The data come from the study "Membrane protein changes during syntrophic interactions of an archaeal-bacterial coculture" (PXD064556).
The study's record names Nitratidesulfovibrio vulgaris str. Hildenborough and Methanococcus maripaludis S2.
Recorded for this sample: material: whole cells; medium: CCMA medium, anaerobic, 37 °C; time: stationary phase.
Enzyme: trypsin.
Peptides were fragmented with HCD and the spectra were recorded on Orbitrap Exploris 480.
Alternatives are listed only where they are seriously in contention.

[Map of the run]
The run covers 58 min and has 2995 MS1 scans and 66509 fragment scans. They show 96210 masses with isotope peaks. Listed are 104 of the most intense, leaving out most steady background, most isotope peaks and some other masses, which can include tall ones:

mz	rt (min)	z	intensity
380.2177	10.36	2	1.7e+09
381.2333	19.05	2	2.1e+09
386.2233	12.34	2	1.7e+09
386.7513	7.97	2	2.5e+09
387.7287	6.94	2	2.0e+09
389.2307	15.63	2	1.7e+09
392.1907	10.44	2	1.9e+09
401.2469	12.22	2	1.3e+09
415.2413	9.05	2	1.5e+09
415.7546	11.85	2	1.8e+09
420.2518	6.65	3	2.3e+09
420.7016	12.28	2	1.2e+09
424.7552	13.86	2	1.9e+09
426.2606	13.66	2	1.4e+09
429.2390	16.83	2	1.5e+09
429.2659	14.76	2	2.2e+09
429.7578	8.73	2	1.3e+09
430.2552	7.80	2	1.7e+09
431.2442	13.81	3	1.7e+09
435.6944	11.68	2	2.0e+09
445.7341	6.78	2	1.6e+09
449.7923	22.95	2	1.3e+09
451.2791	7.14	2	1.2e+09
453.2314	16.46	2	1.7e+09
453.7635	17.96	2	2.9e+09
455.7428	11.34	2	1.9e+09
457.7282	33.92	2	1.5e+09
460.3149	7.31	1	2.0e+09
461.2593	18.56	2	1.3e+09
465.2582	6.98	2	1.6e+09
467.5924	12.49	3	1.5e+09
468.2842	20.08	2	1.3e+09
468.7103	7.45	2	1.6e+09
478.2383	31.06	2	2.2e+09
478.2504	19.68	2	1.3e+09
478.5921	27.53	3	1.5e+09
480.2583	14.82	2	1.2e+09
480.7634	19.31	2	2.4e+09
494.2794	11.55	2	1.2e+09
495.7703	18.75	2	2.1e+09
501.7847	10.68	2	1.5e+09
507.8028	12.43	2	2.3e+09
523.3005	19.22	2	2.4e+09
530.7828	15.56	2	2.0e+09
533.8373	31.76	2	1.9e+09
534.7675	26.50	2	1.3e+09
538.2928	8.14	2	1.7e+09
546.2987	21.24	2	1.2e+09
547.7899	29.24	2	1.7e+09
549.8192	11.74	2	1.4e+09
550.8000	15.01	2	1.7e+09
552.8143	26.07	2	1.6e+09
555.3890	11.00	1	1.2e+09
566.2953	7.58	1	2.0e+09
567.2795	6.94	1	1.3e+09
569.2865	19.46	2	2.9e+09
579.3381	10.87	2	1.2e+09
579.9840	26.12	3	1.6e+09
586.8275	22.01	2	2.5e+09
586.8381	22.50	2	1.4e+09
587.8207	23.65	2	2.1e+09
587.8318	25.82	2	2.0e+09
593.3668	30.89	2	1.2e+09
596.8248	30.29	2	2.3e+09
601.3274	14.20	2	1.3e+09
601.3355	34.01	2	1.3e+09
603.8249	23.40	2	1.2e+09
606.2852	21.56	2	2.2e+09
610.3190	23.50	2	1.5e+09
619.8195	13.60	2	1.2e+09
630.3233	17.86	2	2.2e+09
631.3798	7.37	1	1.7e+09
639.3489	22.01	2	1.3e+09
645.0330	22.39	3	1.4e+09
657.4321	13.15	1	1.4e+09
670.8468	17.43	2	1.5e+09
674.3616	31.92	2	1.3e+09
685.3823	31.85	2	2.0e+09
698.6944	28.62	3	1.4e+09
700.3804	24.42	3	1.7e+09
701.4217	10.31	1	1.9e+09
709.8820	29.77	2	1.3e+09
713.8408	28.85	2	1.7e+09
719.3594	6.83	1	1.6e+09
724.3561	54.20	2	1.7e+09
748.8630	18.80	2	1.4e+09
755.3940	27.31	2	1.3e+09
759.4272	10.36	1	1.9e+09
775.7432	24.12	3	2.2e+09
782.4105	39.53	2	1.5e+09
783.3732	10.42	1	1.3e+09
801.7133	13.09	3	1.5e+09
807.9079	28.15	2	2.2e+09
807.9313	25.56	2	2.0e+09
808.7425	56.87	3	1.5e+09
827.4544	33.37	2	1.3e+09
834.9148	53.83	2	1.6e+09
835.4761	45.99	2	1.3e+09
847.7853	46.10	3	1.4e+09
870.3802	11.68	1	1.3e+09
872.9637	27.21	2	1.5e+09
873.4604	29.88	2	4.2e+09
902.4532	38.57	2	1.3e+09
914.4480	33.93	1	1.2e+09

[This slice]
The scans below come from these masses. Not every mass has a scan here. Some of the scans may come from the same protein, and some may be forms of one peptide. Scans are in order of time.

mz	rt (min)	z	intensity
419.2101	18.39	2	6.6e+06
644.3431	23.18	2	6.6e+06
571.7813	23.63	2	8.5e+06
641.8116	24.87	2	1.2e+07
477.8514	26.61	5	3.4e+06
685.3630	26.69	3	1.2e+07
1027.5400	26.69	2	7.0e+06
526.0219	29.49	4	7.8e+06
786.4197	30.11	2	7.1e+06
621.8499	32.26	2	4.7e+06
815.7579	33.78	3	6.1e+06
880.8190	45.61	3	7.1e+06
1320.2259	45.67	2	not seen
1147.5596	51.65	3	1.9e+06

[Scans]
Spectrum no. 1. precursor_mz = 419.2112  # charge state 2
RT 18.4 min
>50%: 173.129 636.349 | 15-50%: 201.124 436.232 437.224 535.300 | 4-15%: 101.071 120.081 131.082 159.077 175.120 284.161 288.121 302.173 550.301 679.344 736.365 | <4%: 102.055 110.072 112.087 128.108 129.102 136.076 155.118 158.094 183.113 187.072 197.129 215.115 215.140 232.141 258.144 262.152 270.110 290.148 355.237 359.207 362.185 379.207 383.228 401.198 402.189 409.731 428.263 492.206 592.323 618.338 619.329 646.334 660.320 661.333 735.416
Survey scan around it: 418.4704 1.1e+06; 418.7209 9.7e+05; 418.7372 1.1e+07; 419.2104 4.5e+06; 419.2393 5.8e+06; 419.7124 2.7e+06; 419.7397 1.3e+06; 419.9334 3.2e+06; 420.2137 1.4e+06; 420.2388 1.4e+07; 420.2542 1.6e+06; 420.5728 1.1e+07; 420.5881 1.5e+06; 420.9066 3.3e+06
Candidate sequences: {"TGELFDR": "99%"}
What each peak is:
- 102.055: Imm-E
- 112.087: Imm-R-NH3
- 120.081: Imm-F
- 131.082: a2
- 158.094: y1-NH3
- 159.077: b2
- 175.120: y1
- 270.110: b3-H2O
- 288.121: b3
- 290.148: y2
- 550.301: y4
- 661.333: y5-H2O
- 679.344: y5
- 736.365: y6
Another precursor seems to contribute: TVTVGFGR, 2+, precursor 418.74. Ions: b2 201.124, y2 232.141, b3 302.173, y3 379.207, y4 436.232, y5 535.300, y6 636.349, y7 735.416

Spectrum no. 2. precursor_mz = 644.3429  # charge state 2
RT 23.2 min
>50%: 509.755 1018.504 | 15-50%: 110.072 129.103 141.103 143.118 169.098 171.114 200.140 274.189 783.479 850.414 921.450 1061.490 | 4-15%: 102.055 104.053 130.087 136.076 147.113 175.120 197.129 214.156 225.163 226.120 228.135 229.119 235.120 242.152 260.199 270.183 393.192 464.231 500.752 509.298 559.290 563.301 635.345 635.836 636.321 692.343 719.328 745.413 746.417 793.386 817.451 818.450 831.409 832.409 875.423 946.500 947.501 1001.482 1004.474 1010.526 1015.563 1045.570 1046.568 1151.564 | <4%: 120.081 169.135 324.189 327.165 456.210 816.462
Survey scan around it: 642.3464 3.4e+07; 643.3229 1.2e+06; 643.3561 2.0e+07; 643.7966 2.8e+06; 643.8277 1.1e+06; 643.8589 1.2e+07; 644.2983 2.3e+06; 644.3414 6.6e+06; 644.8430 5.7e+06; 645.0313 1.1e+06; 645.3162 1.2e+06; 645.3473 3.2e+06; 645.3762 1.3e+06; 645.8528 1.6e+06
Candidate sequences: {"GIVPAGTEVAMSR": "99%"}
What each peak is:
- 102.055: Imm-E
- 104.053: Imm-M
- 141.103: int. PA-CO
- 143.118: a2
- 169.098: int. PA
- 169.135: int. VP-CO
- 171.114: b2
- 175.120: y1
- 197.129: int. VP
- 226.120: int. PAG
- 229.119: int. EV
- 270.183: b3
- 327.165: int. PAGT
- 393.192: y3
- 456.210: int. PAGTE
- 464.231: y4
- 500.752: y10-H2O++
- 509.755: y10++
- 559.290: y11++
- 563.301: y5
- 635.836: p-NH3++
- 692.343: y6
- 793.386: y7
- 832.409: y8-H2O
- 850.414: y8
- 921.450: y9
- 1001.482: y10-NH3
- 1018.504: y10

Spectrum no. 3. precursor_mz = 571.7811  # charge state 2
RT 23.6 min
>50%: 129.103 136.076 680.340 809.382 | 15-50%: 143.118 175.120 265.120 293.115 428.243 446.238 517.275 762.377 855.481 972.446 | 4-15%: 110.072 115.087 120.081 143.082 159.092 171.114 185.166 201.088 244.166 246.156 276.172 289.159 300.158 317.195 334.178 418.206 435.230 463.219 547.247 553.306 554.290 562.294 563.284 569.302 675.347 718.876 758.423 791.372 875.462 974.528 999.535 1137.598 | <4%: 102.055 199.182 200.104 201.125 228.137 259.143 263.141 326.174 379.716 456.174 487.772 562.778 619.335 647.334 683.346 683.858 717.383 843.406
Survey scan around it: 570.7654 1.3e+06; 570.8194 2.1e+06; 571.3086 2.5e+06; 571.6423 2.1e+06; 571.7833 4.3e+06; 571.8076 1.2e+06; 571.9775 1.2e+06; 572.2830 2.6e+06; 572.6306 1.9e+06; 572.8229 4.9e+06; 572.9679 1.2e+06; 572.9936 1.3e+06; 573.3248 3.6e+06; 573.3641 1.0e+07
Candidate sequences: {"GLYEYAEAAR": "99%"}
What each peak is:
- 102.055: Imm-E
- 115.087: int. AA-CO
- 136.076: Imm-Y
- 143.082: int. AA
- 143.118: a2
- 171.114: b2
- 175.120: y1
- 201.088: int. AE
- 246.156: y2
- 259.143: y5++
- 265.120: int. YE-CO
- 293.115: int. YE
- 317.195: y3
- 334.178: b3
- 446.238: y4
- 463.219: b4
- 517.275: y5
- 562.778: p-H2O++
- 563.284: p-H2O++ isotope
- 680.340: y6
- 791.372: y7-H2O
- 809.382: y7
- 972.446: y8

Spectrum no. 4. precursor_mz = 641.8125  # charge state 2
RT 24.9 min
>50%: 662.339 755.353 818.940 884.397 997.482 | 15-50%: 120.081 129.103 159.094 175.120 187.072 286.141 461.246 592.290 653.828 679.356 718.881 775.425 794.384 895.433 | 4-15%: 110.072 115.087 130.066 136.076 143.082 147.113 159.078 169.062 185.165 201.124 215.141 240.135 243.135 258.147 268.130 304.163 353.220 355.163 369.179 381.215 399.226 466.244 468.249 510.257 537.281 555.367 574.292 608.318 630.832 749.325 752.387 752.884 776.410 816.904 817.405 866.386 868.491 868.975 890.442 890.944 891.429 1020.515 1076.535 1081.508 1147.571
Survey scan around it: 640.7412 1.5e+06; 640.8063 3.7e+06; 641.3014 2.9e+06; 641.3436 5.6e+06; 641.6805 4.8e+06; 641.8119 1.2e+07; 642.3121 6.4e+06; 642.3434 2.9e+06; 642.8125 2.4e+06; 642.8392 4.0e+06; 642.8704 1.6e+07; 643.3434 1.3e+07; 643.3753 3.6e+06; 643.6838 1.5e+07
Candidate sequences: {"EGVIEYMGQTR": "99%"}
What each peak is:
- 136.076: Imm-Y
- 159.078: a2
- 169.062: b2-H2O
- 175.120: y1
- 187.072: b2
- 215.141: int. IE-CO
- 243.135: int. IE
- 258.147: a3
- 268.130: b3-H2O
- 286.141: b3
- 369.179: y6-H2O++
- 381.215: b4-H2O
- 399.226: b4
- 461.246: y4
- 510.257: b5-H2O
- 592.290: y5
- 755.353: y6
- 866.386: y7-H2O
- 884.397: y7
- 997.482: y8

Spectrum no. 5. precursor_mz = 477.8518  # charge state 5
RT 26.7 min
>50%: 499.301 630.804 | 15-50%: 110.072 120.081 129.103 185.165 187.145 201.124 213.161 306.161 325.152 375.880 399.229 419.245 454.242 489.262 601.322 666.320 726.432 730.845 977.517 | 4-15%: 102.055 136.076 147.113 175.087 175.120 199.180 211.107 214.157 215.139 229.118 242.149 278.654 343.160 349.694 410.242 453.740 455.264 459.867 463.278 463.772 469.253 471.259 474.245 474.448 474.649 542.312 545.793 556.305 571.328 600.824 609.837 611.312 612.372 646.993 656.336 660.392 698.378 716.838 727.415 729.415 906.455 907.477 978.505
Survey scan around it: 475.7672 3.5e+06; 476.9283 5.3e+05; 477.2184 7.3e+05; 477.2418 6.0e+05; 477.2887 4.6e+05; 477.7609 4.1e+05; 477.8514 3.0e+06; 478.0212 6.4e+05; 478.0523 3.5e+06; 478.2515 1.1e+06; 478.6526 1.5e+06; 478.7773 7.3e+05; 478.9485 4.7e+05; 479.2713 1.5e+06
Candidate sequences: {"AGRDLAEREFDAEKVAAHIMR": "90%"}
What each peak is:
- 102.055: Imm-E
- 110.072: Imm-H
- 120.081: Imm-F
- 175.120: y1
- 242.149: int. VAA
- 278.654: y4++
- 306.161: y2
- 349.694: y6++
- 375.880: y10+++
- 399.229: y7++
- 419.245: y3
- 463.278: y8++
- 474.245: p-H2O^5
- 474.448: p-NH3^5
- 474.649: p-NH3^5 isotope
- 556.305: y4
- 630.804: b11++
- 656.336: b18+++
- 666.320: b12++
- 698.378: y6
- 730.845: b13++
- 906.455: b17-H2O++

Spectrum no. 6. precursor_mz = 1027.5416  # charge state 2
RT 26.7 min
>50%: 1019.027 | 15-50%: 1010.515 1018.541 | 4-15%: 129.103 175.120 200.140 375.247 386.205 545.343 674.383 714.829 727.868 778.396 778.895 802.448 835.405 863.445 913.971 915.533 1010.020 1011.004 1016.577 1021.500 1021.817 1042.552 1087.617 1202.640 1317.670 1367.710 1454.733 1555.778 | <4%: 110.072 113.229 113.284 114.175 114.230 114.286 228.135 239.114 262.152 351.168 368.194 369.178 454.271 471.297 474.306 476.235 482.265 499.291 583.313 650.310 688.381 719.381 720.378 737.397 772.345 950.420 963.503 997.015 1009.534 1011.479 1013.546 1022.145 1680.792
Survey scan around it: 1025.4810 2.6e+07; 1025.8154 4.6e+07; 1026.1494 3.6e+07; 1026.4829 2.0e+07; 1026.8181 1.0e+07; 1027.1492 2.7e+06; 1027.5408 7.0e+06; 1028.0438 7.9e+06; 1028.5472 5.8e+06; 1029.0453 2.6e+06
Candidate sequences: {"QVTGITHDDATLQEAVLSR": "99%"}
What each peak is:
- 110.072: Imm-H
- 175.120: y1
- 200.140: a2
- 228.135: b2
- 239.114: int. TH
- 262.152: y2
- 368.194: b4-H2O
- 369.178: b4-NH3
- 386.205: b4
- 471.297: a5
- 474.306: y4
- 482.265: b5-NH3
- 499.291: b5
- 545.343: y5
- 583.313: b6-NH3
- 674.383: y6
- 719.381: b7-H2O
- 727.868: y13++
- 737.397: b7
- 778.396: y14++
- 778.895: y14++ isotope
- 802.448: y7
- 835.405: b8-NH3
- 863.445: y16++
- 913.971: y17++
- 915.533: y8
- 950.420: b9-NH3
- 963.503: y18++
- 1016.577: y9
- 1019.027: p-NH3++
- 1087.617: y10
- 1202.640: y11
- 1317.670: y12
- 1454.733: y13
- 1555.778: y14

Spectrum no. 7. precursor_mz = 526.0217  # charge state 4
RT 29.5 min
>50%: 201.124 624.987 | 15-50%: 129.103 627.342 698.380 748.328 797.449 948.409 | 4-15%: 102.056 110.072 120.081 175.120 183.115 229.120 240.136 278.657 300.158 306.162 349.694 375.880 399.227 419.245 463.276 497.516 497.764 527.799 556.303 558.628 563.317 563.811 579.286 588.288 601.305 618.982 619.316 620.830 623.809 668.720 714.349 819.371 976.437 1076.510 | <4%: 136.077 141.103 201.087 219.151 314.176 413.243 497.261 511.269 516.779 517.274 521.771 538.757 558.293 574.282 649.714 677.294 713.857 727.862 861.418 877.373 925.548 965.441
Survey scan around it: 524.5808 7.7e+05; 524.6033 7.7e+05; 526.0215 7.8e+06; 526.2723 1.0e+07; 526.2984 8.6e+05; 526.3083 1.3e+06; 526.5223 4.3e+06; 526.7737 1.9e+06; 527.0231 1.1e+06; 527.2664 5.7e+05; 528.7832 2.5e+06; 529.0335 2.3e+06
Compared with scan 5, the neutral mass is about 284.16 Da lighter. The peaks in common include scan 5's y3, y4, y4++, y6, y6++, y7++, y8++ and y10+++.
Candidate sequences: {"DLAEREFDAEKVAAHIMR": "99%"}
What each peak is:
- 102.056: Imm-E
- 110.072: Imm-H
- 120.081: Imm-F
- 175.120: y1
- 201.087: int. AE
- 201.124: a2
- 229.120: b2
- 278.657: y4++
- 300.158: b3
- 306.162: y2
- 314.176: y5++
- 349.694: y6++
- 375.880: y10+++
- 399.227: y7++
- 419.245: y3
- 463.276: y8++
- 497.261: y17++++
- 497.516: y17++++ isotope
- 497.764: y17++++ 2nd isotope
- 527.799: y9++
- 556.303: y4
- 558.293: y14+++
- 558.628: y14+++ isotope
- 563.317: y10++
- 601.305: y15+++
- 620.830: y11++
- 624.987: y16+++
- 627.342: y5
- 698.380: y6
- 714.349: b6
- 797.449: y7
- 861.418: b7
- 925.548: y8
- 976.437: b8

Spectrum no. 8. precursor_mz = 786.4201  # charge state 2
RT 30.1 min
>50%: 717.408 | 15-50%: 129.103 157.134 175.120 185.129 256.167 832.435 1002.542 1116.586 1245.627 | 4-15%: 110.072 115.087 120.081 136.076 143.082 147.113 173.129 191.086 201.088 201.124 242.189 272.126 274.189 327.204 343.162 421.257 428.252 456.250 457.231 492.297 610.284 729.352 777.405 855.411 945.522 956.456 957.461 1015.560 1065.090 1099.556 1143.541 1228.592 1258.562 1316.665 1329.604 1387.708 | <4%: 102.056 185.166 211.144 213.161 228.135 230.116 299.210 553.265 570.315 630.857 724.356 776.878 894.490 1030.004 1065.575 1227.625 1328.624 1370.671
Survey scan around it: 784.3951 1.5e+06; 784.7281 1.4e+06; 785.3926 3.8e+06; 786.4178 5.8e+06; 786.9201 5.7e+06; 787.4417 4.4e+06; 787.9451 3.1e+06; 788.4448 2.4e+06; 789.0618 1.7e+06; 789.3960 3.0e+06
Candidate sequences: {"AIAAENGLDPQAFVR": "99%"}
What each peak is:
- 102.056: Imm-E
- 115.087: int. AA-CO
- 120.081: Imm-F
- 143.082: int. AA
- 157.134: a2
- 175.120: y1
- 185.129: b2
- 201.088: int. AE
- 256.167: b3
- 272.126: int. AAE
- 274.189: y2
- 299.210: a4
- 327.204: b4
- 421.257: y3
- 428.252: a5
- 456.250: b5
- 492.297: y4
- 553.265: b6-NH3
- 610.284: b7-NH3
- 717.408: y6
- 777.405: p-H2O++
- 832.435: y7
- 945.522: y8
- 1002.542: y9
- 1099.556: y10-NH3
- 1116.586: y10
- 1227.625: y11-H2O
- 1228.592: y11-NH3
- 1245.627: y11
- 1316.665: y12
- 1370.671: y13-NH3
- 1387.708: y13

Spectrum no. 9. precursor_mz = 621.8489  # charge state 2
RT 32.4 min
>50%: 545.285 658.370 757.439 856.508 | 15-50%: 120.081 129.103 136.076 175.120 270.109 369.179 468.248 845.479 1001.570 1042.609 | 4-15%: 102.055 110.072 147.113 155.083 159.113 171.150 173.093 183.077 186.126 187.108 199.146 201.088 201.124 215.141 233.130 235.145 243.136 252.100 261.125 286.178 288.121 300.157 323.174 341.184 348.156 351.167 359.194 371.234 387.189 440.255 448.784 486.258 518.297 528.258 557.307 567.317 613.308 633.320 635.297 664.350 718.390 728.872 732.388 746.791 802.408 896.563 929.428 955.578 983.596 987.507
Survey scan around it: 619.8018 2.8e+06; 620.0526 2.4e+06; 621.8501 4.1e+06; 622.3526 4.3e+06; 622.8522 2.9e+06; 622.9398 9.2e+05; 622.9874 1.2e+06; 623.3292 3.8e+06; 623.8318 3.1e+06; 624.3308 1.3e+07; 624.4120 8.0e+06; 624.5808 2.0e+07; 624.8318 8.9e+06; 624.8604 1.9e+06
Candidate sequences: {"EASVVVLPSWR": "99%"}
What each peak is:
- 102.055: a1
- 159.113: int. SV-CO
- 171.150: int. VV-CO
- 173.093: a2
- 175.120: y1
- 183.077: b2-H2O
- 187.108: int. SV
- 199.146: int. VV
- 201.088: b2
- 270.109: b3-H2O
- 286.178: int. SVV
- 288.121: b3
- 359.194: a4
- 369.179: b4-H2O
- 387.189: b4
- 468.248: b5-H2O
- 486.258: b5
- 528.258: y4-NH3
- 545.285: y4
- 567.317: b6-H2O
- 658.370: y5
- 757.439: y6
- 856.508: y7
- 955.578: y8
- 1042.609: y9

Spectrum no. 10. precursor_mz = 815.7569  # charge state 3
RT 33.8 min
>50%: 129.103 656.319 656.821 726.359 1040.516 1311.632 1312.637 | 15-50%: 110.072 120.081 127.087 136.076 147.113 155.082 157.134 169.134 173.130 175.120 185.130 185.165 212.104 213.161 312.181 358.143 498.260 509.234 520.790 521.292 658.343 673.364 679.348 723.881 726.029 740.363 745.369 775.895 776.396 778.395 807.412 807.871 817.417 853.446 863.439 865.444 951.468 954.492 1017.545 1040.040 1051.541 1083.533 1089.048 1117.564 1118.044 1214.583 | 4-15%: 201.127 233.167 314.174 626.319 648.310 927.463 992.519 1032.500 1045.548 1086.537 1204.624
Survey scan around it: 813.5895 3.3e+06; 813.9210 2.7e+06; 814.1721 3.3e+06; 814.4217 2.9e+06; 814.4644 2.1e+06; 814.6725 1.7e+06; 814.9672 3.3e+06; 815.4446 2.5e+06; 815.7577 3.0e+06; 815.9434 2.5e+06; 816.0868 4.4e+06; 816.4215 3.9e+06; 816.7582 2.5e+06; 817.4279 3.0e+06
Candidate sequences: {"VLGPPEQGLGSVPMETINQWHR": "99%"}
What each peak is:
- 110.072: Imm-H
- 175.120: y1
- 185.165: a2
- 213.161: b2
- 312.181: y2
- 358.143: int. PME
- 498.260: y3
- 626.319: y4
- 656.319: y10++
- 656.821: y10++ isotope
- 726.029: y19+++
- 740.363: y5
- 853.446: y6
- 954.492: y7
- 1017.545: b11-H2O
- 1083.533: y8
- 1214.583: y9
- 1311.632: y10
- 1312.637: y10 isotope

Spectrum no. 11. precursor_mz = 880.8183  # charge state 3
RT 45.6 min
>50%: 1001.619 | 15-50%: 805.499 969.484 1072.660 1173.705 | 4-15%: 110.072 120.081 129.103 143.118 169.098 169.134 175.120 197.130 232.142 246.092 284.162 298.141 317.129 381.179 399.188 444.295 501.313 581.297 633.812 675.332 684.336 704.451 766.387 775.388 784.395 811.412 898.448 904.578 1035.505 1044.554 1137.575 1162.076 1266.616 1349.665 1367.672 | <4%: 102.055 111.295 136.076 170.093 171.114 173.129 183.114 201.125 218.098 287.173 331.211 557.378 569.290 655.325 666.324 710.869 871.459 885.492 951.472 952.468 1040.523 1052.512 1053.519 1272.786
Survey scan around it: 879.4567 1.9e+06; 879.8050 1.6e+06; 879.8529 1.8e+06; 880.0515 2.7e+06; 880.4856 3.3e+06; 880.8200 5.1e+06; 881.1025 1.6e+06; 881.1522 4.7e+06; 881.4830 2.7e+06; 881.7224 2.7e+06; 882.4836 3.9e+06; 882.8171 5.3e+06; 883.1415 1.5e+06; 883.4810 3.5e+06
Candidate sequences: {"GTGVALDHFAPAETVTAPVTFLLVGR selected as M+1": "99%"}
What each peak is:
- 102.055: Imm-E
- 110.072: Imm-H
- 120.081: Imm-F
- 143.118: int. VA-CO
- 169.098: int. AP
- 169.134: int. PV-CO
- 171.114: int. VA
- 173.129: int. TV-CO
- 175.120: y1
- 183.114: int. TV-H2O
- 197.130: int. PV
- 201.125: int. TV
- 232.142: y2
- 298.141: int. PAE
- 331.211: y3
- 399.188: int. PAET
- 444.295: y4
- 501.313: y9++
- 557.378: y5
- 569.290: b12++
- 633.812: b13++
- 675.332: b14-H2O++
- 684.336: b14++
- 704.451: y6
- 775.388: b16-H2O++
- 784.395: b16++
- 805.499: y7
- 898.448: b9
- 951.472: b10-H2O
- 952.468: b10-H2O isotope
- 969.484: b10
- 1001.619: y9
- 1072.660: y10
- 1137.575: b12
- 1173.705: y11
- 1266.616: b13
- 1349.665: b14-H2O
- 1367.672: b14

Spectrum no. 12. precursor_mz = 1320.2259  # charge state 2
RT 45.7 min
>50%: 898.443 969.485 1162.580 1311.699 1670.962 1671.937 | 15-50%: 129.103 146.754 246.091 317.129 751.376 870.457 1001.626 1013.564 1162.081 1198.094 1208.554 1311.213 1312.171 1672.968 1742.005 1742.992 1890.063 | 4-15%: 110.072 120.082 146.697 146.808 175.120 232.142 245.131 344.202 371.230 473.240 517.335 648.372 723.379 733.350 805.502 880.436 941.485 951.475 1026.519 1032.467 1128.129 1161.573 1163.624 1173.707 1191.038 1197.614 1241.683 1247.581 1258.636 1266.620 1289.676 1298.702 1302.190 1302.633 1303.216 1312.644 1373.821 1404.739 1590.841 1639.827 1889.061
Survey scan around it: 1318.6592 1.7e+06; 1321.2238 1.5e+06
Candidate sequences: {"GTGVALDHFAPAETVTAPVTFLLVGR": "90%"}
What each peak is:
- 110.072: Imm-H
- 120.082: Imm-F
- 175.120: y1
- 232.142: y2
- 723.379: a8
- 751.376: b8
- 805.502: y7
- 870.457: a9
- 880.436: b9-H2O
- 898.443: b9
- 941.485: a10
- 951.475: b10-H2O
- 969.485: b10
- 1001.626: y9
- 1013.564: y19++
- 1173.707: y11
- 1266.620: b13
- 1311.213: p-H2O++
- 1311.699: p-NH3++
- 1373.821: y13
- 1670.962: y16
- 1742.005: y17
- 1889.061: y18
- 1890.063: y18 isotope

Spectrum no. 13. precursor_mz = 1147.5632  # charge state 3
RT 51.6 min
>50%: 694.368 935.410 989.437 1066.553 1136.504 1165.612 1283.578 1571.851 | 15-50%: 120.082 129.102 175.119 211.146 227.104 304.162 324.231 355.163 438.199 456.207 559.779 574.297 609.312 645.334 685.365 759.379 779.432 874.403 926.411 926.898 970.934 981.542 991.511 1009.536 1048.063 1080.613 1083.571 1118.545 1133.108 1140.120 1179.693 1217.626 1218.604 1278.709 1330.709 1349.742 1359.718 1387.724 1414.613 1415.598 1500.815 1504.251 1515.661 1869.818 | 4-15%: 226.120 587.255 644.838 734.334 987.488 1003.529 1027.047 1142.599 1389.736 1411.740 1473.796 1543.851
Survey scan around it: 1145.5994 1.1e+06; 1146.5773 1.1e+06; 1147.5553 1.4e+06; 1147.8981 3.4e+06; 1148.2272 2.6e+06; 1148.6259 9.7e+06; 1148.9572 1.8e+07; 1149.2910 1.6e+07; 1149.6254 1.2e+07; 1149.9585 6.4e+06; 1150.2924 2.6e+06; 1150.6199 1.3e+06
Candidate sequences: {"TGELFDRALDVLGLAPEQTMFFDDNAGNVER": "99%"}
What each peak is:
- 120.082: Imm-F
- 175.119: y1
- 227.104: int. PE
- 304.162: y2
- 355.163: int. PEQ
- 559.779: b10++
- 574.297: y5
- 587.255: int. PEQTM
- 609.312: b11++
- 645.334: y6
- 685.365: b13-H2O++
- 694.368: b13++
- 759.379: y7
- 874.403: y8
- 926.411: y16-H2O++
- 926.898: y16-NH3++
- 935.410: y16++
- 970.934: y17++
- 989.437: y9
- 1003.529: b9
- 1118.545: b10
- 1136.504: y10
- 1217.626: b11
- 1283.578: y11
- 1330.709: b12
- 1387.724: b13
- 1414.613: y12
- 1500.815: b14
- 1515.661: y13
- 1543.851: a15
- 1571.851: b15
- 1869.818: y16

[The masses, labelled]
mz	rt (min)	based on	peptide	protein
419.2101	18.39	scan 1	TGELFDR	Hydrolase, haloacid dehalogenase-like family (Q726X8)
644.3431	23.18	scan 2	GIVPAGTEVAMSR	Glycosyl transferase, group 1 family protein (Q72F86)
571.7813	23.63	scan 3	GLYEYAEAAR	Glycosyl transferase, group 1 family protein (Q72F86)
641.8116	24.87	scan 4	EGVIEYMGQTR	Glycosyl transferase, group 1 family protein (Q72F86)
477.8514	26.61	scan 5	AGRDLAEREFDAEKVAAHIMR	Glycosyl transferase, group 1 family protein (Q72F86)
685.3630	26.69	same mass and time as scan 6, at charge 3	QVTGITHDDATLQEAVLSR	Hydrolase, haloacid dehalogenase-like family (Q726X8)
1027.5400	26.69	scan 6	QVTGITHDDATLQEAVLSR	Hydrolase, haloacid dehalogenase-like family (Q726X8)
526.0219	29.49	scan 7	DLAEREFDAEKVAAHIMR	Glycosyl transferase, group 1 family protein (Q72F86)
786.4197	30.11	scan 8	AIAAENGLDPQAFVR	Hydrolase, haloacid dehalogenase-like family (Q726X8)
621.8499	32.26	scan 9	EASVVVLPSWR	Glycosyl transferase, group 1 family protein (Q72F86)
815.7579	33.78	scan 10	VLGPPEQGLGSVPMETINQWHR	Glycosyl transferase, group 1 family protein (Q72F86)
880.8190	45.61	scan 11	GTGVALDHFAPAETVTAPVTFLLVGR selected as M+1	Glycosyl transferase, group 1 family protein (Q72F86)
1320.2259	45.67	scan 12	GTGVALDHFAPAETVTAPVTFLLVGR	Glycosyl transferase, group 1 family protein (Q72F86)
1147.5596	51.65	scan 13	TGELFDRALDVLGLAPEQTMFFDDNAGNVER	Hydrolase, haloacid dehalogenase-like family (Q726X8)

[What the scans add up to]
- Scans 1, 6, 8 and 13: 4 peptides of Hydrolase, haloacid dehalogenase-like family (DVU_2978, Q726X8, Nitratidesulfovibrio vulgaris). These scans cover residues 31-45, 72-90 and 149-179 of its 210 residues.
- Scans 2, 3, 4, 5, 7, 9, 10, 11 and 12: 8 peptides of Glycosyl transferase, group 1 family protein (DVU_0328, Q72F86, Nitratidesulfovibrio vulgaris). These scans cover residues 164-202, 208-217, 230-262, 270-280 and 346-366 of its 381 residues.